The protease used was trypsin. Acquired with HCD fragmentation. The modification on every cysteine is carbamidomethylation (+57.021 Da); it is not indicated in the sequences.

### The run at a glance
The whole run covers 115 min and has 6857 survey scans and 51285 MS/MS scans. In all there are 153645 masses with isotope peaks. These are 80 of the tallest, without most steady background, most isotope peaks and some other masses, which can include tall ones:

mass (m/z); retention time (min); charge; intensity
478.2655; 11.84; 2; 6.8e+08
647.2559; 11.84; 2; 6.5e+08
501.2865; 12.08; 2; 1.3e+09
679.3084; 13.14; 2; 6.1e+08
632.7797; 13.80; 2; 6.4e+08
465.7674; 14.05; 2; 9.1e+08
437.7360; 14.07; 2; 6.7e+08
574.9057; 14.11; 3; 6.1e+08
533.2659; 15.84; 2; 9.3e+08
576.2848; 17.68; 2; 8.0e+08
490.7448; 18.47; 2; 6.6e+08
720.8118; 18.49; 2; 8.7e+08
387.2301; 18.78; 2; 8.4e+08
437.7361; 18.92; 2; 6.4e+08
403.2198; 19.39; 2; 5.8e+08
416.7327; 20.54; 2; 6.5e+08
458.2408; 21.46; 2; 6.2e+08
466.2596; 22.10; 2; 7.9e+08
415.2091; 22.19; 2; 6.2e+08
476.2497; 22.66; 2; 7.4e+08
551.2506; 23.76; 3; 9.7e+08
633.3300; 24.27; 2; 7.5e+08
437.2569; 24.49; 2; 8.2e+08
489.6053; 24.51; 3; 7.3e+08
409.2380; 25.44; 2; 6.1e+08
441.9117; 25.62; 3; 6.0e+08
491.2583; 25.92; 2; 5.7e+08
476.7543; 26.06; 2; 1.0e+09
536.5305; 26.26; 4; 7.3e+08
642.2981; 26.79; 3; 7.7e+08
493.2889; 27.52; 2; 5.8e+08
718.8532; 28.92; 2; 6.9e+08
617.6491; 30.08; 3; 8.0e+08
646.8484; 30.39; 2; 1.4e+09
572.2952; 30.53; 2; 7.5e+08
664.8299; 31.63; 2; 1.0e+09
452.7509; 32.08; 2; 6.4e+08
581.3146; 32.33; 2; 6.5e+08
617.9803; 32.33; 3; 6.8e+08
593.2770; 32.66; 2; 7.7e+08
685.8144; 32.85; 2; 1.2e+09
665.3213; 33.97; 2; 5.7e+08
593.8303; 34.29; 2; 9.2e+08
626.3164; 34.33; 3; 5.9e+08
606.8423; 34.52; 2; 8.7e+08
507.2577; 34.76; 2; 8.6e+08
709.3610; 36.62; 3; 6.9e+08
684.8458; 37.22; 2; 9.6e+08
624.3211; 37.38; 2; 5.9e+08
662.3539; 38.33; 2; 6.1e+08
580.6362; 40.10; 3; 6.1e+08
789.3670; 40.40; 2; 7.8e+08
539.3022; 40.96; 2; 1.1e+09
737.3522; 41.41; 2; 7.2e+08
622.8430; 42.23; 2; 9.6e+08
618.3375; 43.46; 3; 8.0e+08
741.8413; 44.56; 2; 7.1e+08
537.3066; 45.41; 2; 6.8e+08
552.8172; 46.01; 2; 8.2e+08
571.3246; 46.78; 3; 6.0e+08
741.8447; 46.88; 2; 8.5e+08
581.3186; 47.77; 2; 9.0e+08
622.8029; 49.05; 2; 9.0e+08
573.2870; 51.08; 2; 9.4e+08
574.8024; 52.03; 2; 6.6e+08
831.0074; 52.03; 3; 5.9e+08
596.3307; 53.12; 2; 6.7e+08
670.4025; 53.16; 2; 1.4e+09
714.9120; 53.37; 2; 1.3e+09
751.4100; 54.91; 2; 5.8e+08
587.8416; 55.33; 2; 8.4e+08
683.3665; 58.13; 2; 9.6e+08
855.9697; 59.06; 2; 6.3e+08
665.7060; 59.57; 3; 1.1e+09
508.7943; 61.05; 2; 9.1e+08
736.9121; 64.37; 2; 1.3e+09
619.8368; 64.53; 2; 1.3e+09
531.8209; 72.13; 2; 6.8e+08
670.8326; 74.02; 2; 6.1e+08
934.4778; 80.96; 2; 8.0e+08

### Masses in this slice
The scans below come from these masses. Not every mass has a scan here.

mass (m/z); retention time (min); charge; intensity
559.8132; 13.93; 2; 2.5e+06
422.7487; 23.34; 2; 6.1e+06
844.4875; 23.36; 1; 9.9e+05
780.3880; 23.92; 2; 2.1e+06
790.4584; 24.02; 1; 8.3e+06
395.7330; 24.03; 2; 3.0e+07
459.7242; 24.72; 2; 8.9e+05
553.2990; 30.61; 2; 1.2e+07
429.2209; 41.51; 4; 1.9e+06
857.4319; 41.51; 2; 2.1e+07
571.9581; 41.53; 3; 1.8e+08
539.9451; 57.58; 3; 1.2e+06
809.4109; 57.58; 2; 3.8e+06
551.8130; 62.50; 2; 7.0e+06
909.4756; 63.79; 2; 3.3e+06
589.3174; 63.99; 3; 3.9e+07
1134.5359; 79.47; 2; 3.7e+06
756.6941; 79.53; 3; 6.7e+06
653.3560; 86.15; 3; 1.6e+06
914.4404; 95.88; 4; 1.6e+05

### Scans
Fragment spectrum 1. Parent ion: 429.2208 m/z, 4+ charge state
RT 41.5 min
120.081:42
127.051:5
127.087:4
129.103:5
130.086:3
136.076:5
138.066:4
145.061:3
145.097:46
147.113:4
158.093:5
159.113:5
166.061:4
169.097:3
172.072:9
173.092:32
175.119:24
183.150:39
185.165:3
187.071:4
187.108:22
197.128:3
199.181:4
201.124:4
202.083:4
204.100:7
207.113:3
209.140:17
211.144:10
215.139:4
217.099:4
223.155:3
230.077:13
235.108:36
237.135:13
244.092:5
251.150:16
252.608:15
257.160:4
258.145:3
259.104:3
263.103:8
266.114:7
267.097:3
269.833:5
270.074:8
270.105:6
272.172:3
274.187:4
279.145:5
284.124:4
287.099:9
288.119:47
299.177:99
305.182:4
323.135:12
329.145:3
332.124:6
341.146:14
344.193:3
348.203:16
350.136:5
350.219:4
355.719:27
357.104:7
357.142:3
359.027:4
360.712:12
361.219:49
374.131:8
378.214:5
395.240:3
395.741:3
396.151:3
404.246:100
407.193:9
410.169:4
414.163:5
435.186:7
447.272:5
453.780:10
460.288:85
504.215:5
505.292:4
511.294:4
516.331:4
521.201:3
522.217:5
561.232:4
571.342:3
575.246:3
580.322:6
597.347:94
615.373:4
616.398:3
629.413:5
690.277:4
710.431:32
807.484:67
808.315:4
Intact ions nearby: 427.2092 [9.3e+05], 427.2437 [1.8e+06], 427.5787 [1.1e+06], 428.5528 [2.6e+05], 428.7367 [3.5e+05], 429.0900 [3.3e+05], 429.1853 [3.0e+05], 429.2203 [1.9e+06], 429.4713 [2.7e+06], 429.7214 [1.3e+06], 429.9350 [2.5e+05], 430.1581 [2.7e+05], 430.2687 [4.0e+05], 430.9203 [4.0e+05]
Suggested sequence: TADFSGNDVPLHVSVR (prob. 0.99)
Assignments:
- 175.119: y1
- 274.187: y2
- 361.219: y3
- 460.288: y4
- 597.347: y5
- 299.177: y5++
- 710.431: y6
- 355.719: y6++
- 807.484: y7
- 404.246: y7++
- 269.833: y7+++
- 453.780: y8++
- 511.294: y9++
- 173.092: b2
- 288.119: b3
- 435.186: b4
- 522.217: b5
- 808.315: b8
- 158.093: y1-NH3
- 257.160: y2-NH3
- 344.193: y3-NH3
- 580.322: y5-NH3
- 395.240: y7-H2O++
- 270.105: b3-H2O
- 561.232: b6-H2O
- 145.097: a2
- 407.193: a4
- 127.051: int(SG-H2O)
- 145.061: int(SG)
- 159.113: int(VS-CO)
- 169.097: int(VS-H2O)
- 172.072: int(GN)
- 183.150: int(PL-CO)
- 187.071: int(AD)
- 187.108: int(VS)
- 197.128: int(VP)
- 202.083: int(ND-CO)
- 207.113: int(FS-CO)
- 209.140: int(HV-CO)
- 211.144: int(PL)
- 217.099: int(FS-H2O)
- 223.155: int(LH-CO)
- 230.077: int(ND)
- 235.108: int(FS)
- 237.135: int(HV)
- 251.150: int(LH)
- 259.104: int(SGN)
- 263.103: int(DF)
- 287.099: int(GND)
- 329.145: int(NDV)
- 332.124: int(DFS-H2O)
- 348.203: int(PLH)
- 350.136: int(DFS)
- 350.219: int(LHV)
- 374.131: int(SGND)
- 447.272: int(VPLH)
- 120.081: imm F

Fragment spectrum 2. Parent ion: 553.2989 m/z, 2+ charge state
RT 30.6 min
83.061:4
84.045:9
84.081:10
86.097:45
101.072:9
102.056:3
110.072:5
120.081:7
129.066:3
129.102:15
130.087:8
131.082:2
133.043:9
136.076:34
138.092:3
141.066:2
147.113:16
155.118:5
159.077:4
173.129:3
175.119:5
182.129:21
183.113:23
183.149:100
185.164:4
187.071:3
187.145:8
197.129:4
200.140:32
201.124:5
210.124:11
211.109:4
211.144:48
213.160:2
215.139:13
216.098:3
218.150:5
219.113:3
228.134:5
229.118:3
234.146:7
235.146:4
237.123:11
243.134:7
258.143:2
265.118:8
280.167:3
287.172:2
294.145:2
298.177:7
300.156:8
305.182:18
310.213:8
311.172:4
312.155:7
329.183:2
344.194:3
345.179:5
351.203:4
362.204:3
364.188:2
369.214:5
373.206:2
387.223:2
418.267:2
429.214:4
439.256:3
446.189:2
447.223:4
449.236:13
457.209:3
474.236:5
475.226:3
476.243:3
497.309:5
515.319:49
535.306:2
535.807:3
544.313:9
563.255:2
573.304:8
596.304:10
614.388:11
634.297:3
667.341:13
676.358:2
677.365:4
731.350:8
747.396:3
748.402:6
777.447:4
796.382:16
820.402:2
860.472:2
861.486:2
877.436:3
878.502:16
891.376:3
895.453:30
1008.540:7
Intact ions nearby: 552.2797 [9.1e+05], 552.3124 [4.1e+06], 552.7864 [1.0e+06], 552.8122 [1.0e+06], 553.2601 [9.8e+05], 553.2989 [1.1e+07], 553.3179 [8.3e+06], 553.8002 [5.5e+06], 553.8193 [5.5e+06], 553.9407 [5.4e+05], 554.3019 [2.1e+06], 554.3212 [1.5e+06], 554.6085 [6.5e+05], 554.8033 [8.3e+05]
Suggested sequence: PIVEAFSQSK (prob. 0.99)
Assignments:
- 147.113: y1
- 234.146: y2
- 362.204: y3
- 449.236: y4
- 596.304: y5
- 667.341: y6
- 796.382: y7
- 895.453: y8
- 1008.540: y9
- 211.144: b2
- 310.213: b3
- 439.256: b4
- 129.102: y1-H2O
- 130.087: y1-NH3
- 344.194: y3-H2O
- 345.179: y3-NH3
- 877.436: y8-H2O
- 183.149: a2
- 300.156: int(VEA)
- 447.223: int(VEAF)
- 84.045: imm E-H2O
- 84.081: imm K-NH3
- 86.097: imm L/I
- 101.072: imm Q
- 102.056: imm E
- 120.081: imm F

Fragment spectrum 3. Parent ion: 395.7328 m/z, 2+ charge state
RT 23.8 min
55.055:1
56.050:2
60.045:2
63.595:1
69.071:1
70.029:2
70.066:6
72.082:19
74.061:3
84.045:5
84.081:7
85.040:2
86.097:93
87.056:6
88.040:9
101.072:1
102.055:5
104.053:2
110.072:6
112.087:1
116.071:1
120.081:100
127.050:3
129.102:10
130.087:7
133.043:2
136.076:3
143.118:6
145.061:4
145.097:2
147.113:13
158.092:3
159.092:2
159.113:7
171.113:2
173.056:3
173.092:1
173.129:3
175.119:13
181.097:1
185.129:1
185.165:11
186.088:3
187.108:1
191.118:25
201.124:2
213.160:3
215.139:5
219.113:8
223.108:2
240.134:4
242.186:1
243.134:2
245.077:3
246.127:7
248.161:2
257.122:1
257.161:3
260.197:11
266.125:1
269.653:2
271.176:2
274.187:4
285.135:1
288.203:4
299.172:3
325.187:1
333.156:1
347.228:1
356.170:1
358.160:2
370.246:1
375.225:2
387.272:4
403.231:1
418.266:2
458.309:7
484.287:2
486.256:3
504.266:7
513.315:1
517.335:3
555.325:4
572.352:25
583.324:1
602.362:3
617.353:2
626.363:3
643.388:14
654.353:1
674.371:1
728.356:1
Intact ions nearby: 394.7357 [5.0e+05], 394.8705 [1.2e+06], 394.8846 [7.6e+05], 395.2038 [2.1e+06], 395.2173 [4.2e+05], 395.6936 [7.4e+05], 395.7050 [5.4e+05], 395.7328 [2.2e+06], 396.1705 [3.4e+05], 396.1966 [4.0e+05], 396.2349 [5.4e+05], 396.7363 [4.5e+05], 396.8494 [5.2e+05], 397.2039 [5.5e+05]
Suggested sequence: FANALVR (prob. 0.99)
Assignments:
- 175.119: y1
- 274.187: y2
- 387.272: y3
- 458.309: y4
- 572.352: y5
- 643.388: y6
- 219.113: b2
- 333.156: b3
- 158.092: y1-NH3
- 257.161: y2-NH3
- 370.246: y3-NH3
- 555.325: y5-NH3
- 626.363: y6-NH3
- 191.118: a2
- 185.129: int(AL)
- 185.165: int(LV-CO)
- 186.088: int(AN)
- 213.160: int(LV)
- 299.172: int(NAL)
- 72.082: imm V
- 86.097: imm L/I
- 87.056: imm N
- 112.087: imm R-NH3
- 120.081: imm F

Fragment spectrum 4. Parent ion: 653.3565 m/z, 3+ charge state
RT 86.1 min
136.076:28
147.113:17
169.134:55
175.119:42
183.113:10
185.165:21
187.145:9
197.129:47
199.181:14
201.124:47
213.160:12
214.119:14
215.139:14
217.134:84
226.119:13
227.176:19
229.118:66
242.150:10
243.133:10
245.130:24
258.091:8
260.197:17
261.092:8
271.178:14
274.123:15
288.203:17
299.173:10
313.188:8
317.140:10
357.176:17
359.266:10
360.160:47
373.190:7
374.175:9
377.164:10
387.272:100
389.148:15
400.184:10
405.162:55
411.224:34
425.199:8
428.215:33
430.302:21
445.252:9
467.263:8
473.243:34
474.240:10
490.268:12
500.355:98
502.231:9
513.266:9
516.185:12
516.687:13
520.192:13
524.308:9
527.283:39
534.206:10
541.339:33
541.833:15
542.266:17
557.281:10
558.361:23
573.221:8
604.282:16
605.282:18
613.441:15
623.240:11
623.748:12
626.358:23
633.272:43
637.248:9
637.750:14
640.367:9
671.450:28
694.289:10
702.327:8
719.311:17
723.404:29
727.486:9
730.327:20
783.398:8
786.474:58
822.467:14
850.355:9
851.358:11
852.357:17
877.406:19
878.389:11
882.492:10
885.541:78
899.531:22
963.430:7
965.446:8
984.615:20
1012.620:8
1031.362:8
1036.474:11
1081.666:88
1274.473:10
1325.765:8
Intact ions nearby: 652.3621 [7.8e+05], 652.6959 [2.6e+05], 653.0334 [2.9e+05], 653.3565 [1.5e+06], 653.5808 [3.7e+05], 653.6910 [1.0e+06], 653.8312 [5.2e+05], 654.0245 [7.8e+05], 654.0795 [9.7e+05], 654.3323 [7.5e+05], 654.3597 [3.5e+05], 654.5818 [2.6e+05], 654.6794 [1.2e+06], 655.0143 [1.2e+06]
Suggested sequence: VEMLCPFPVVDLQAVLK (prob. 0.99)
Assignments:
- 147.113: y1
- 260.197: y2
- 359.266: y3
- 430.302: y4
- 558.361: y5
- 671.450: y6
- 786.474: y7
- 885.541: y8
- 984.615: y9
- 1081.666: y10
- 541.339: y10++
- 229.118: b2
- 360.160: b3
- 473.243: b4
- 633.272: b5
- 730.327: b6
- 201.124: a2
- 445.252: a4
- 605.282: a5
- 702.327: a6
- 299.173: int(QAV)
- 313.188: int(LQA)
- 357.176: int(DLQ)
- 374.175: int(EML)
- 405.162: int(MLC)
- 411.224: int(PVVD)
- 428.215: int(DLQA)
- 524.308: int(PVVDL)
- 534.206: int(EMLC)

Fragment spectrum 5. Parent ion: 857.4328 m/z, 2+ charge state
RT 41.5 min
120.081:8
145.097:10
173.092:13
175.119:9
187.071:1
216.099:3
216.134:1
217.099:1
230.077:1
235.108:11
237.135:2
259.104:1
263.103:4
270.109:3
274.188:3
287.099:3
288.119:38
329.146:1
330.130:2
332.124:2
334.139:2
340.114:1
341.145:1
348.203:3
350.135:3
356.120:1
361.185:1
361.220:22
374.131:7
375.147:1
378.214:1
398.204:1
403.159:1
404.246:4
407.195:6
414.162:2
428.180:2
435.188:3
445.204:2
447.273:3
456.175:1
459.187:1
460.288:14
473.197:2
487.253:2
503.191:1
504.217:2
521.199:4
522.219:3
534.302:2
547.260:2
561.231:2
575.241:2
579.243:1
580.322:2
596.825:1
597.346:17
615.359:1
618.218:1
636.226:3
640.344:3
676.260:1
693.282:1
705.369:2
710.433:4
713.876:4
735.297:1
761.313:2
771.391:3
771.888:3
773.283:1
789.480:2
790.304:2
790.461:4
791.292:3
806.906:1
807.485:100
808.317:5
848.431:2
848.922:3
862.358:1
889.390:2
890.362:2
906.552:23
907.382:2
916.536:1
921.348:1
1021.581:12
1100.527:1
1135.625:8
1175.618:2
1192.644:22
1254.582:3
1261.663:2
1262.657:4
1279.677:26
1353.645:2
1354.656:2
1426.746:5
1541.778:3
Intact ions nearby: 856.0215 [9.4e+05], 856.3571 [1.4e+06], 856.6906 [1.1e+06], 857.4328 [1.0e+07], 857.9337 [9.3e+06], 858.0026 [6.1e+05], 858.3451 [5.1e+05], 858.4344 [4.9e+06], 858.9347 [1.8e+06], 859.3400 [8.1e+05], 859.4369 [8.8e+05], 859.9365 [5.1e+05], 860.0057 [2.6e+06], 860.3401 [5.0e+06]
Same neutral mass as scan 1, in a different charge state and at about the same time. Shared peaks include scan 1's b8, y1, y2, y3, y4, y5, y6 and y7.
Suggested sequence: TADFSGNDVPLHVSVR (prob. 0.99)
Assignments:
- 175.119: y1
- 274.188: y2
- 361.220: y3
- 460.288: y4
- 597.346: y5
- 710.433: y6
- 807.485: y7
- 906.552: y8
- 1021.581: y9
- 1135.625: y10
- 1192.644: y11
- 596.825: y11++
- 1279.677: y12
- 640.344: y12++
- 1426.746: y13
- 713.876: y13++
- 1541.778: y14
- 771.391: y14++
- 806.906: y15++
- 173.092: b2
- 288.119: b3
- 435.188: b4
- 522.219: b5
- 579.243: b6
- 693.282: b7
- 808.317: b8
- 907.382: b9
- 1254.582: b12
- 1353.645: b13
- 580.322: y5-NH3
- 789.480: y7-H2O
- 790.461: y7-NH3
- 1175.618: y11-NH3
- 1261.663: y12-H2O
- 1262.657: y12-NH3
- 705.369: y13-NH3++
- 270.109: b3-H2O
- 561.231: b6-H2O
- 676.260: b7-NH3
- 790.304: b8-H2O
- 791.292: b8-NH3
- 890.362: b9-NH3
- 145.097: a2
- 407.195: a4
- 848.431: prec-H2O++
- 848.922: prec-NH3++
- 187.071: int(AD)
- 217.099: int(FS-H2O)
- 230.077: int(ND)
- 235.108: int(FS)
- 237.135: int(HV)
- 259.104: int(SGN)
- 263.103: int(DF)
- 287.099: int(GND)
- 329.146: int(NDV)
- 332.124: int(DFS-H2O)
- 334.139: int(ADF)
- 348.203: int(PLH)
- 350.135: int(DFS)
- 374.131: int(SGND)
- 447.273: int(VPLH)
- 534.302: int(PLHVS)
- 120.081: imm F
- 771.888: y14++ 13C
- 1354.656: b13 13C

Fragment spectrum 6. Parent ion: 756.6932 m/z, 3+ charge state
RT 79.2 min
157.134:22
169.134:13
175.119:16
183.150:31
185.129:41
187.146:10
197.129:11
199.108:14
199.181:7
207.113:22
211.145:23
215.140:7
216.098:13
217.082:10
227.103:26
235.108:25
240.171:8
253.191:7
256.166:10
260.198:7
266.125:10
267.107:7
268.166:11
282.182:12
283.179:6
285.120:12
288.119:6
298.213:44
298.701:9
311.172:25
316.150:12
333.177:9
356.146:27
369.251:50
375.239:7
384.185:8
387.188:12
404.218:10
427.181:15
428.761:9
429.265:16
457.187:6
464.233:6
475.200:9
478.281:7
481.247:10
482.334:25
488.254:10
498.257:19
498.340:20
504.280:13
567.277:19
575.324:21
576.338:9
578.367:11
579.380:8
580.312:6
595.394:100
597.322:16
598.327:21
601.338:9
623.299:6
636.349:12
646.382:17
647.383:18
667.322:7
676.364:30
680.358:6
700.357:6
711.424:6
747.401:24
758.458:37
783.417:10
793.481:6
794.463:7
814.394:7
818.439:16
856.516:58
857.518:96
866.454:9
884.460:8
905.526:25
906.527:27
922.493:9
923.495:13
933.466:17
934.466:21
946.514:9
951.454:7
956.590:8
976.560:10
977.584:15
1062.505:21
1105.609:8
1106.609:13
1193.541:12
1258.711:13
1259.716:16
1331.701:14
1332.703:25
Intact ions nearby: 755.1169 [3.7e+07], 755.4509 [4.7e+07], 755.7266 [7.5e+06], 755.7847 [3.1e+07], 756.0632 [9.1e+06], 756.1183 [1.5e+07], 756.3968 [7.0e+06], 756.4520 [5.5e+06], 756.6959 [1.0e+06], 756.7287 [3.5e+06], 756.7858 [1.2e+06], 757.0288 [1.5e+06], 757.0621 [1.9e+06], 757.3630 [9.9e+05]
Suggested sequence: GTGCVPLYNLMEDAATAEISR (prob. 0.90)
Assignments:
- 175.119: y1
- 375.239: y3
- 504.280: y4
- 676.364: y6
- 747.401: y7
- 818.439: y8
- 933.466: y9
- 1062.505: y10
- 1193.541: y11
- 216.098: b3
- 475.200: b5
- 457.187: b5-H2O
- 667.322: b7-H2O
Probable co-eluting peptide: AYVGEFPGIPEEAFYPPIIR, 3+, precursor 755.73. Ions: b2 235.108, y4 498.340, y5 595.394, y6 758.458, y7 905.526, b9 934.466, y8 976.560, y9 1105.609, y11 1331.701

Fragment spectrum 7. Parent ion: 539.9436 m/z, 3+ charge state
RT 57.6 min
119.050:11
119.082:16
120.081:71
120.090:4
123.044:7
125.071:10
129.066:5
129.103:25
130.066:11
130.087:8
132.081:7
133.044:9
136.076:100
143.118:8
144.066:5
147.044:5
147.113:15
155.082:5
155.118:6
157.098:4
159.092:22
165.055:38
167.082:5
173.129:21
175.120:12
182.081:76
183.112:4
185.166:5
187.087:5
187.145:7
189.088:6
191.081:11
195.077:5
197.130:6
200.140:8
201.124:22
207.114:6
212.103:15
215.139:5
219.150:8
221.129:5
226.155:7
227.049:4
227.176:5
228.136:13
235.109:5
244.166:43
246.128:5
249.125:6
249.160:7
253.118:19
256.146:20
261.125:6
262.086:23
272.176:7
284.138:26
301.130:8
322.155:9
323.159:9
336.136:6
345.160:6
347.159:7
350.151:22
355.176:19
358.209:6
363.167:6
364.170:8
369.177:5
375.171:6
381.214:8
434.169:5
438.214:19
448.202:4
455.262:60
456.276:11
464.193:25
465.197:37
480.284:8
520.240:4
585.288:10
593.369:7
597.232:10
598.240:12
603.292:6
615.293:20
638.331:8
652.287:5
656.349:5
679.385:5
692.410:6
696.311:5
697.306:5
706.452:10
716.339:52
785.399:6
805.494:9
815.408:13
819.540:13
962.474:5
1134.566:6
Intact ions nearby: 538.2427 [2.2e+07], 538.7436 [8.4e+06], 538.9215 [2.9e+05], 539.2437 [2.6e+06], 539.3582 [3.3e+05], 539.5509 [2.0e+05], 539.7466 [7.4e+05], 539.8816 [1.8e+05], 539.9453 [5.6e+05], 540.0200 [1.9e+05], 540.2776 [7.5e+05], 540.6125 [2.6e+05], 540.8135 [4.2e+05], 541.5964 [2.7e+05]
Suggested sequence: LSPWATFVTCPNPK (prob. 0.99)
Assignments:
- 147.113: y1
- 244.166: y2
- 358.209: y3
- 455.262: y4
- 228.136: y4++
- 615.293: y5
- 716.339: y6
- 815.408: y7
- 962.474: y8
- 1134.566: y10
- 201.124: b2
- 656.349: b6
- 129.103: y1-H2O
- 130.087: y1-NH3
- 226.155: y2-H2O
- 183.112: b2-H2O
- 638.331: b6-H2O
- 785.399: b7-H2O
- 173.129: a2
- 355.176: int(PWA)
- 603.292: int(PWATF)
- 120.081: imm F
- 133.044: imm C(cam)
- 159.092: imm W

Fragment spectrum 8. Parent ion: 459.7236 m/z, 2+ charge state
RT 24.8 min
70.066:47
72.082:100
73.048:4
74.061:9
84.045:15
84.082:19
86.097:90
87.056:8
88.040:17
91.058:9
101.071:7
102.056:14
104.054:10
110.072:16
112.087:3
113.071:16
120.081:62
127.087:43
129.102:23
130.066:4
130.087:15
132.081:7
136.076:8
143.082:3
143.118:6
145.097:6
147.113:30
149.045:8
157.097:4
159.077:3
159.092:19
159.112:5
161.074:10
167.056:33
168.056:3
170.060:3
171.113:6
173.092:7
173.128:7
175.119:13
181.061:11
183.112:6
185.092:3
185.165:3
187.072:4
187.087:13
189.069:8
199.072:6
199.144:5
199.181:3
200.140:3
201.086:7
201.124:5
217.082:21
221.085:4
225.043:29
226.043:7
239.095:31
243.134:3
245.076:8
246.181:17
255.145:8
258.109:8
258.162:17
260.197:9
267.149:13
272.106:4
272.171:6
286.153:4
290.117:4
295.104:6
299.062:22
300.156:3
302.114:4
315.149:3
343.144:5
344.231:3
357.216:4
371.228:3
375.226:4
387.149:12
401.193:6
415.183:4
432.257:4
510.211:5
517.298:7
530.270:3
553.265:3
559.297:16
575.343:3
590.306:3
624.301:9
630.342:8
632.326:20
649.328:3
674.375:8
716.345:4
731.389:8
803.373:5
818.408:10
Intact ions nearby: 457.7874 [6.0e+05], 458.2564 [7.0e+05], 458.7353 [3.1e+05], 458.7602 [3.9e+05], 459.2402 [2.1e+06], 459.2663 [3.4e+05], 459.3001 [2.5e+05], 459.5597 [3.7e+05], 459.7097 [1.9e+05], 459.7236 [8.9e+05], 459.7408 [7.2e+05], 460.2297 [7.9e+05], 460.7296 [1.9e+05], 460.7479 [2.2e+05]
Suggested sequence: EDEVADLK (prob. 0.50)
Assignments:
- 147.113: y1
- 260.197: y2
- 375.226: y3
- 674.375: y6
- 245.076: b2
- 129.102: y1-H2O
- 130.087: y1-NH3
- 357.216: y3-H2O
- 102.056: a1
- 217.082: a2
- 300.156: int(EVA)
- 415.183: int(DEVA)
- 72.082: imm V
- 84.045: imm E-H2O
- 84.082: imm K-NH3
- 86.097: imm L/I
- 88.040: imm D

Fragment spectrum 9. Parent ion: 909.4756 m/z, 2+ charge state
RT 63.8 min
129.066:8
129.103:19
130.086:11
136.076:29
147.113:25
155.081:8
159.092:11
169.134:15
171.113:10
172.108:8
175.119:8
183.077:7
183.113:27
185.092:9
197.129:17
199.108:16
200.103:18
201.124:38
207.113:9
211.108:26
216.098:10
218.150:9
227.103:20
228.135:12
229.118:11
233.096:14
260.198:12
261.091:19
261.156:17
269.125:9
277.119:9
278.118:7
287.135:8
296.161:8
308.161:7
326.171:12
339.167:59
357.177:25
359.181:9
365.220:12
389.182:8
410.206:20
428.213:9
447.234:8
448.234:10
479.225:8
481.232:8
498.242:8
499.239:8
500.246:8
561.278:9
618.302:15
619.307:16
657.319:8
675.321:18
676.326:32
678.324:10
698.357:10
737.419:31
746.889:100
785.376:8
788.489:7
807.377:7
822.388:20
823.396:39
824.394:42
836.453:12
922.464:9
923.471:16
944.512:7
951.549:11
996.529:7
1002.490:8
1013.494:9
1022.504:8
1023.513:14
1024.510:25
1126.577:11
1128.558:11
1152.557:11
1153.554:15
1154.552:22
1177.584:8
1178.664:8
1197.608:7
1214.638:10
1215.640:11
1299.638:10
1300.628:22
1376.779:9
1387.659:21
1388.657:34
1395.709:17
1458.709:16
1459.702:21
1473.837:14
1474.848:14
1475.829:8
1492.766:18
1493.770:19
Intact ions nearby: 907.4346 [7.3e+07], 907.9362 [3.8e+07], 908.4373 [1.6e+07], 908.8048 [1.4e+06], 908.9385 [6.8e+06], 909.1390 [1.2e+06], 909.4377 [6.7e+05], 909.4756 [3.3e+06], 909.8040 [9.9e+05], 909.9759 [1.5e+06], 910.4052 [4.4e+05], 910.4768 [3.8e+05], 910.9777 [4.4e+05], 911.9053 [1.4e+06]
Suggested sequence: VPEPPTAIEQVYEFAK (prob. 0.99)
Assignments:
- 147.113: y1
- 218.150: y2
- 365.220: y3
- 657.319: y5
- 1013.494: y8
- 1126.577: y9
- 1197.608: y10
- 1395.709: y12
- 698.357: y12++
- 1492.766: y13
- 746.889: y13++
- 197.129: b2
- 326.171: b3
- 129.103: y1-H2O
- 130.086: y1-NH3
- 201.124: y2-NH3
- 498.242: y8-H2O++
- 308.161: b3-H2O
- 169.134: a2
- 296.161: int(PPT)
- 339.167: int(EQV-H2O)
- 357.177: int(EQV)
- 136.076: imm Y
- 1493.770: y13 13C

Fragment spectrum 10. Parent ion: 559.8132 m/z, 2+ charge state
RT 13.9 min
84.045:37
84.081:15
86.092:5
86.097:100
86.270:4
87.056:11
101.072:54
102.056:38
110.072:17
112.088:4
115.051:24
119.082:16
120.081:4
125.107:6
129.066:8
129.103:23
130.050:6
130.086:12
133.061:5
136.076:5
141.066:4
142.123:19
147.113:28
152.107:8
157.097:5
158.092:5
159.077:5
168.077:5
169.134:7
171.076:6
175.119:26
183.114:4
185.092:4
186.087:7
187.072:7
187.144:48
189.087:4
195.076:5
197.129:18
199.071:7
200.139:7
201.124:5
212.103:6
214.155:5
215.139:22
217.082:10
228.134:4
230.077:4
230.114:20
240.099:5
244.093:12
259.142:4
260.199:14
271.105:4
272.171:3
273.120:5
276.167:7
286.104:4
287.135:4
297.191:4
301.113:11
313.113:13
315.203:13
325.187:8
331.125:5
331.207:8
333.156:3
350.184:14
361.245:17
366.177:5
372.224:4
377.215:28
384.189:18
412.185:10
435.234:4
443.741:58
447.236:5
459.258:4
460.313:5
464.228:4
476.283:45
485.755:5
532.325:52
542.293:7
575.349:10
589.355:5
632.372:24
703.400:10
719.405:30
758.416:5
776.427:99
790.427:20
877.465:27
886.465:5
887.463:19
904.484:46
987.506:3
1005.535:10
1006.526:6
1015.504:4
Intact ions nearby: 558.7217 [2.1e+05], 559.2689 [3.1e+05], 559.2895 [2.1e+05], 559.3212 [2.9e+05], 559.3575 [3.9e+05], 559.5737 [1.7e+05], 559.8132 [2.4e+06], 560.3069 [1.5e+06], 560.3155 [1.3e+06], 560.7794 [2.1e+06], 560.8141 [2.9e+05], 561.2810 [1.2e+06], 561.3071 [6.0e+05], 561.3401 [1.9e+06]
Suggested sequence: LTQGSGVVTTR (prob. 0.99)
Assignments:
- 175.119: y1
- 276.167: y2
- 377.215: y3
- 476.283: y4
- 575.349: y5
- 632.372: y6
- 719.405: y7
- 776.427: y8
- 904.484: y9
- 1005.535: y10
- 215.139: b2
- 158.092: y1-NH3
- 259.142: y2-NH3
- 459.258: y4-NH3
- 758.416: y8-H2O
- 887.463: y9-NH3
- 443.741: y9-H2O++
- 197.129: b2-H2O
- 325.187: b3-H2O
- 187.144: a2
- 315.203: a3
- 129.103: int(GV-CO)
- 157.097: int(GV)
- 183.114: int(VT-H2O)
- 186.087: int(QG)
- 201.124: int(VT)
- 212.103: int(TQ-H2O)
- 230.114: int(TQ)
- 273.120: int(QGS)
- 287.135: int(TQG)
- 84.045: imm Q-NH3
- 86.097: imm L/I
- 101.072: imm Q
- 112.088: imm R-NH3

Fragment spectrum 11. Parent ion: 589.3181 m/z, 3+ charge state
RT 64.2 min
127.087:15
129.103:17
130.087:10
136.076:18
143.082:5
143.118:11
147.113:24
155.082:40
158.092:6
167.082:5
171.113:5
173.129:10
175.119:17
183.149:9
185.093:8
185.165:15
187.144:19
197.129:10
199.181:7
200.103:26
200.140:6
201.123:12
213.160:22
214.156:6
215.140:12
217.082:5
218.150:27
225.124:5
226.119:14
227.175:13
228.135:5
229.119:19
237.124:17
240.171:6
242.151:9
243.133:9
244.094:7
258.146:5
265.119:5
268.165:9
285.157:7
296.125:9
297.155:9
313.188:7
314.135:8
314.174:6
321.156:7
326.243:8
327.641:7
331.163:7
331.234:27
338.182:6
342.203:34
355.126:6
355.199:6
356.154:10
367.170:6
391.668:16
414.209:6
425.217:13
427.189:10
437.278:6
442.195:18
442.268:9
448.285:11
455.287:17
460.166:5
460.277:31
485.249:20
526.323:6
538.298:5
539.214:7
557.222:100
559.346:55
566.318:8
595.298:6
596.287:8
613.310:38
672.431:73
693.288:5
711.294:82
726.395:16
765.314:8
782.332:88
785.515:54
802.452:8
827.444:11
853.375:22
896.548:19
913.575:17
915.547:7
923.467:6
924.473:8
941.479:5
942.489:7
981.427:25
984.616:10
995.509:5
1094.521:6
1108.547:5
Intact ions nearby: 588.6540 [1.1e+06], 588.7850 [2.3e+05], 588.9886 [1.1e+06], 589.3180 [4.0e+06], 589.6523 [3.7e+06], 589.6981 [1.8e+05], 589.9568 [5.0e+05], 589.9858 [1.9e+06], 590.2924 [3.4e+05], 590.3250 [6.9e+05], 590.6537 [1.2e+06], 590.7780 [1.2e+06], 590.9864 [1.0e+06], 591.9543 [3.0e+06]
Suggested sequence: PSEQDPGAAQLLVELAK (prob. 0.90)
Assignments:
- 147.113: y1
- 218.150: y2
- 331.234: y3
- 460.277: y4
- 559.346: y5
- 672.431: y6
- 785.515: y7
- 913.575: y8
- 984.616: y9
- 185.093: b2
- 314.135: b3
- 442.195: b4
- 557.222: b5
- 711.294: b7
- 782.332: b8
- 853.375: b9
- 981.427: b10
- 1094.521: b11
- 129.103: y1-H2O
- 130.087: y1-NH3
- 200.140: y2-H2O
- 201.123: y2-NH3
- 442.268: y4-H2O
- 896.548: y8-NH3
- 448.285: y8-H2O++
- 167.082: b2-H2O
- 296.125: b3-H2O
- 539.214: b5-H2O
- 693.288: b7-H2O
- 765.314: b8-NH3
- 127.087: int(PG-CO)
- 143.082: int(AA)
- 155.082: int(PG)
- 185.165: int(LV-CO)
- 199.181: int(LL-CO)
- 200.103: int(AQ)
- 213.160: int(LV)
- 214.156: int(QL-CO)
- 215.140: int(EL-CO)
- 217.082: int(SE)
- 225.124: int(EL-H2O)
- 226.119: int(PGA)
- 227.175: int(LL)
- 229.119: int(VE)
- 242.151: int(QL)
- 243.133: int(EL)
- 244.094: int(QD)
- 297.155: int(PGAA)
- 313.188: int(AQL)
- 314.174: int(ELA)
- 326.243: int(LLV)
- 342.203: int(LVE)
- 425.217: int(PGAAQ)
- 455.287: int(LLVE)
- 460.166: int(SEQD)
- 538.298: int(PGAAQL)

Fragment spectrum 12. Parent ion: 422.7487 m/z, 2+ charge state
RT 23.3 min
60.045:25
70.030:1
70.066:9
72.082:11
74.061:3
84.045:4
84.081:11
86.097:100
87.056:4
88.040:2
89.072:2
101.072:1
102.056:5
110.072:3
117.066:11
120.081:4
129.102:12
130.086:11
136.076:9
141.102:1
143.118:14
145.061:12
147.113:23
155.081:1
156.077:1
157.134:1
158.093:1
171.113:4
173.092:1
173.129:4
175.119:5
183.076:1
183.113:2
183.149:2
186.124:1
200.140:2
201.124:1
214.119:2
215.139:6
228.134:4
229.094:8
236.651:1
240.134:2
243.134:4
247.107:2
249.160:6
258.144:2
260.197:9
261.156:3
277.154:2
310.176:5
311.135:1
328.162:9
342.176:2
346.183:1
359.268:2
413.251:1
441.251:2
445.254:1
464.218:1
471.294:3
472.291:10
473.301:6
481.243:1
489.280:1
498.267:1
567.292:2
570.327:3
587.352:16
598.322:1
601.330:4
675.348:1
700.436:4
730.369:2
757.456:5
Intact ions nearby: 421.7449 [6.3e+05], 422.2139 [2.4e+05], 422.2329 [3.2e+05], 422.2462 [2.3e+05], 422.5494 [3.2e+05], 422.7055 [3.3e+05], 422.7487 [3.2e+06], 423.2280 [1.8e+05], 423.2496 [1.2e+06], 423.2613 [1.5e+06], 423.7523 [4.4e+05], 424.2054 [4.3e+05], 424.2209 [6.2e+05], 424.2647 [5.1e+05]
Suggested sequence: SGLNNVLK (prob. 0.99)
Assignments:
- 147.113: y1
- 260.197: y2
- 359.268: y3
- 587.352: y5
- 700.436: y6
- 757.456: y7
- 145.061: b2
- 258.144: b3
- 129.102: y1-H2O
- 130.086: y1-NH3
- 570.327: y5-NH3
- 240.134: b3-H2O
- 567.292: b6-H2O
- 60.045: a1
- 117.066: a2
- 143.118: int(GL-CO)
- 171.113: int(GL)
- 186.124: int(NV-CO)
- 200.140: int(LN-CO)
- 214.119: int(NV)
- 228.134: int(LN)
- 229.094: int(NN)
- 328.162: int(NNV)
- 342.176: int(LNN)
- 72.082: imm V
- 84.081: imm K-NH3
- 86.097: imm L/I
- 87.056: imm N

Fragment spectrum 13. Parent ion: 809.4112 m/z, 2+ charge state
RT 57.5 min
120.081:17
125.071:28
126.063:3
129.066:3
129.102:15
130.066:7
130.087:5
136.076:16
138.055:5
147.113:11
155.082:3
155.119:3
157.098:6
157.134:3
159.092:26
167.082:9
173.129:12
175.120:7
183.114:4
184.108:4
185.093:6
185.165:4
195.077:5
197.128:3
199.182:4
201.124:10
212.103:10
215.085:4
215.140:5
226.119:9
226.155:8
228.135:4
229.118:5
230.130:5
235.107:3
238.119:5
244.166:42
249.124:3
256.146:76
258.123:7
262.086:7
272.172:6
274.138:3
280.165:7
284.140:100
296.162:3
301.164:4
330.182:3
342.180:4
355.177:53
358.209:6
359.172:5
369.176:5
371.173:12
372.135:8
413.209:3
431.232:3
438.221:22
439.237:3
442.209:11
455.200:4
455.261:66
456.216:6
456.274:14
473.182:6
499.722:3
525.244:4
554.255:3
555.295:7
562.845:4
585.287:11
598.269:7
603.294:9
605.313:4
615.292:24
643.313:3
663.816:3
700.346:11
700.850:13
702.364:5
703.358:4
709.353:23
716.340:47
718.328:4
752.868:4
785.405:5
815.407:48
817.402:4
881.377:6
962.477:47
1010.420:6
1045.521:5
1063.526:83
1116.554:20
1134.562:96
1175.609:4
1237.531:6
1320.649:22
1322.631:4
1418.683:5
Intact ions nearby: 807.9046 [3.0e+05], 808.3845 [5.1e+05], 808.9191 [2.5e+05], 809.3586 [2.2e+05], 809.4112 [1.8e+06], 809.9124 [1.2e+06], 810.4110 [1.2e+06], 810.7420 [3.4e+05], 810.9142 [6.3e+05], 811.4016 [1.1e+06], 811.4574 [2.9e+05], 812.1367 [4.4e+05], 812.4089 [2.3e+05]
Same neutral mass as scan 7, at another charge and at about the same time. The peaks in common include that scan's y2, y3, y4, y5, y6, y7, y8 and y10.
Suggested sequence: LSPWATFVTCPNPK (prob. 0.99)
Assignments:
- 147.113: y1
- 244.166: y2
- 358.209: y3
- 455.261: y4
- 615.292: y5
- 716.340: y6
- 815.407: y7
- 962.477: y8
- 1063.526: y9
- 1134.562: y10
- 1320.649: y11
- 709.353: y12++
- 752.868: y13++
- 201.124: b2
- 555.295: b5
- 129.102: y1-H2O
- 130.087: y1-NH3
- 226.155: y2-H2O
- 598.269: y5-NH3
- 1045.521: y9-H2O
- 1116.554: y10-H2O
- 700.346: y12-H2O++
- 183.114: b2-H2O
- 280.165: b3-H2O
- 785.405: b7-H2O
- 173.129: a2
- 157.098: int(SP-CO)
- 167.082: int(SP-H2O)
- 184.108: int(PN-CO)
- 185.093: int(SP)
- 212.103: int(PN)
- 230.130: int(WA-CO)
- 249.124: int(TF)
- 256.146: int(PW-CO)
- 258.123: int(WA)
- 262.086: int(TC)
- 284.140: int(PW)
- 355.177: int(PWA)
- 359.172: int(WAT)
- 371.173: int(SPW)
- 372.135: int(CPN)
- 442.209: int(SPWA)
- 473.182: int(TCPN)
- 603.294: int(PWATF)
- 702.364: int(PWATFV)
- 120.081: imm F
- 159.092: imm W
- 700.850: y12-H2O++ 13C

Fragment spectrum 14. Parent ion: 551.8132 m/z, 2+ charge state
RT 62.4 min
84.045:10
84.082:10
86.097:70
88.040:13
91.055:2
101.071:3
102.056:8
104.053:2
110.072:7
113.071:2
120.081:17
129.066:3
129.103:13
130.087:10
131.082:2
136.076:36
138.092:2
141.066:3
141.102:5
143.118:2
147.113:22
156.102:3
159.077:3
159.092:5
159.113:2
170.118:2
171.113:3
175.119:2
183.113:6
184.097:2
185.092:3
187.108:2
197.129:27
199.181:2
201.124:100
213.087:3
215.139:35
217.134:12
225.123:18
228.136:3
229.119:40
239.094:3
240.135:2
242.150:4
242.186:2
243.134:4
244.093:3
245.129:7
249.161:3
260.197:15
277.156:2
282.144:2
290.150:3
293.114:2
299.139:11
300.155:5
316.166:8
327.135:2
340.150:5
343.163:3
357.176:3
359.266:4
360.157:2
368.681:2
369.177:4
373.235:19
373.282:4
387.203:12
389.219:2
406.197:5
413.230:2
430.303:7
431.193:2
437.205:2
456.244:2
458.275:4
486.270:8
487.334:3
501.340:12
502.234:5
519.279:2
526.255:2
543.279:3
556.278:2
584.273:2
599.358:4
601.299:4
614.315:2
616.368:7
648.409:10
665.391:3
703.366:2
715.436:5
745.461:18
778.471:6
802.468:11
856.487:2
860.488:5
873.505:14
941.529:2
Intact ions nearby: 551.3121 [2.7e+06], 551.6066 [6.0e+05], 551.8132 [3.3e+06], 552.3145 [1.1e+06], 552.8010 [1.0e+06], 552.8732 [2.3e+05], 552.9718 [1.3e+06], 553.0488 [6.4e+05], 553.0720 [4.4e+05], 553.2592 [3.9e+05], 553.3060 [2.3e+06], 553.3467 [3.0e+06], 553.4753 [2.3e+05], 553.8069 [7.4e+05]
Suggested sequence: ELDPFAAVLK (prob. 0.99)
Assignments:
- 147.113: y1
- 260.197: y2
- 359.266: y3
- 430.303: y4
- 501.340: y5
- 648.409: y6
- 745.461: y7
- 373.235: y7++
- 860.488: y8
- 243.134: b2
- 129.103: y1-H2O
- 130.087: y1-NH3
- 242.186: y2-H2O
- 225.123: b2-H2O
- 340.150: b3-H2O
- 437.205: b4-H2O
- 584.273: b5-H2O
- 102.056: a1
- 215.139: a2
- 242.150: int(AAV)
- 290.150: int(FAA)
- 316.166: int(PFA)
- 360.157: int(DPF)
- 387.203: int(PFAA)
- 389.219: int(FAAV)
- 431.193: int(DPFA)
- 486.270: int(PFAAV)
- 599.358: int(PFAAVL)
- 84.045: imm E-H2O
- 84.082: imm K-NH3
- 86.097: imm L/I
- 88.040: imm D
- 120.081: imm F

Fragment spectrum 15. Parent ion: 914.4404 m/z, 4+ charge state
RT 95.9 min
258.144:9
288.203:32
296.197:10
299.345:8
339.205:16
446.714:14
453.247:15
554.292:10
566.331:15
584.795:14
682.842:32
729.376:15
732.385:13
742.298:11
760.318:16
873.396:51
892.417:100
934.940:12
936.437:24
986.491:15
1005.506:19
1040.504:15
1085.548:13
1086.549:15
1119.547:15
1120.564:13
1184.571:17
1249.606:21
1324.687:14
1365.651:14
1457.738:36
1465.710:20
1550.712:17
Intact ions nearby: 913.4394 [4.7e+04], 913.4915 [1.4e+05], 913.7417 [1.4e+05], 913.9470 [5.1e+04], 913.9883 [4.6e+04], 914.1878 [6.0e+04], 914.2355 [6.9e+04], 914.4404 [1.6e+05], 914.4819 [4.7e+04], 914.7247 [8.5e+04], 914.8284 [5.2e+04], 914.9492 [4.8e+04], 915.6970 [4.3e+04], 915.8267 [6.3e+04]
Suggested sequence: DPGTSSTNILVTVGVDDIAAFDGSASSYMHQLQQK picked at isotope +2 (prob. 0.60)
Assignments:
- 1249.606: y10
- 934.940: y17++
- 1184.571: y22++
- 760.318: b8
- 873.396: b9
- 986.491: b10
- 1085.548: b11
- 258.144: y2-NH3
- 742.298: b8-H2O
- 1324.687: b14-H2O
- 1086.549: b11 13C

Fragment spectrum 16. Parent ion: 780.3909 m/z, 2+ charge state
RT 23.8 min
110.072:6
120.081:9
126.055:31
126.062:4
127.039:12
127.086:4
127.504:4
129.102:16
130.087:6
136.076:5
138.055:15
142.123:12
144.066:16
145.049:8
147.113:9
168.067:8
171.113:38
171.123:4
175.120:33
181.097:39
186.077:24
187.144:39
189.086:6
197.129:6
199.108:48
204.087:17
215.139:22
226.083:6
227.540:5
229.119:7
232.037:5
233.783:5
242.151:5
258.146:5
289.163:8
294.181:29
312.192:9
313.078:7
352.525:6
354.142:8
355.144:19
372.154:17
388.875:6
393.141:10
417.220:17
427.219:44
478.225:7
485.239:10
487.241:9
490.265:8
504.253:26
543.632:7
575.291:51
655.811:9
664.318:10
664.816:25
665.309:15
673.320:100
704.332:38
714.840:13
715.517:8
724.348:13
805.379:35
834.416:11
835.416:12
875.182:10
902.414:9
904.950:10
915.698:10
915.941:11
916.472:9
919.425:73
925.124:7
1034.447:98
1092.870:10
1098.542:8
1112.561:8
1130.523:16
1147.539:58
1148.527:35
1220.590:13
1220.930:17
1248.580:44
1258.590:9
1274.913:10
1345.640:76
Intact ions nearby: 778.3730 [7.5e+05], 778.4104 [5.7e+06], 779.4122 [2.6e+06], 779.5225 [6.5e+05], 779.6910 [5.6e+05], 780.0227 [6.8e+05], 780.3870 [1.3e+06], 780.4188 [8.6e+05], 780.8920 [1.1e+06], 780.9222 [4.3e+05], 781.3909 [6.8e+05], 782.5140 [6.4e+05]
Suggested sequence: ITPTLDNTEASGANR (prob. 0.99)
Assignments:
- 175.120: y1
- 289.163: y2
- 417.220: y4
- 504.253: y5
- 575.291: y6
- 704.332: y7
- 805.379: y8
- 919.425: y9
- 1034.447: y10
- 1147.539: y11
- 1248.580: y12
- 1345.640: y13
- 673.320: y13++
- 215.139: b2
- 312.192: b3
- 1130.523: y11-NH3
- 664.318: y13-H2O++
- 664.816: y13-NH3++
- 714.840: y14-H2O++
- 197.129: b2-H2O
- 294.181: b3-H2O
- 187.144: a2
- 171.113: int(TP-CO)
- 181.097: int(TP-H2O)
- 199.108: int(TP)
- 229.119: int(LD)
- 427.219: int(PTLD)

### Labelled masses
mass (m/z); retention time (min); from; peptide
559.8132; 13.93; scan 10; LTQGSGVVTTR
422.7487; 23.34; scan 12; SGLNNVLK
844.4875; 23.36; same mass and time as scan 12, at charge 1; SGLNNVLK
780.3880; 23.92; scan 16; ITPTLDNTEASGANR
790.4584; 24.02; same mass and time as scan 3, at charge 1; FANALVR
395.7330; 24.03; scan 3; FANALVR
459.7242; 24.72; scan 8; EDEVADLK (uncertain)
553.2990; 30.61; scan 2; PIVEAFSQSK
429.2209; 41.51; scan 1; TADFSGNDVPLHVSVR
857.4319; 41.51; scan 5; TADFSGNDVPLHVSVR
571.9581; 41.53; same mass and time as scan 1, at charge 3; TADFSGNDVPLHVSVR
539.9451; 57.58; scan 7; LSPWATFVTCPNPK
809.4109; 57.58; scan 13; LSPWATFVTCPNPK
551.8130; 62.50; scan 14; ELDPFAAVLK
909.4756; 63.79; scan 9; VPEPPTAIEQVYEFAK
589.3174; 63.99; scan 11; PSEQDPGAAQLLVELAK
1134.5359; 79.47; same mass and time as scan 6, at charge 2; GTGCVPLYNLMEDAATAEISR
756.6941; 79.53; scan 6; GTGCVPLYNLMEDAATAEISR
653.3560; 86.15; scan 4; VEMLCPFPVVDLQAVLK
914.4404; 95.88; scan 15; DPGTSSTNILVTVGVDDIAAFDGSASSYMHQLQQK picked at isotope +2 (uncertain)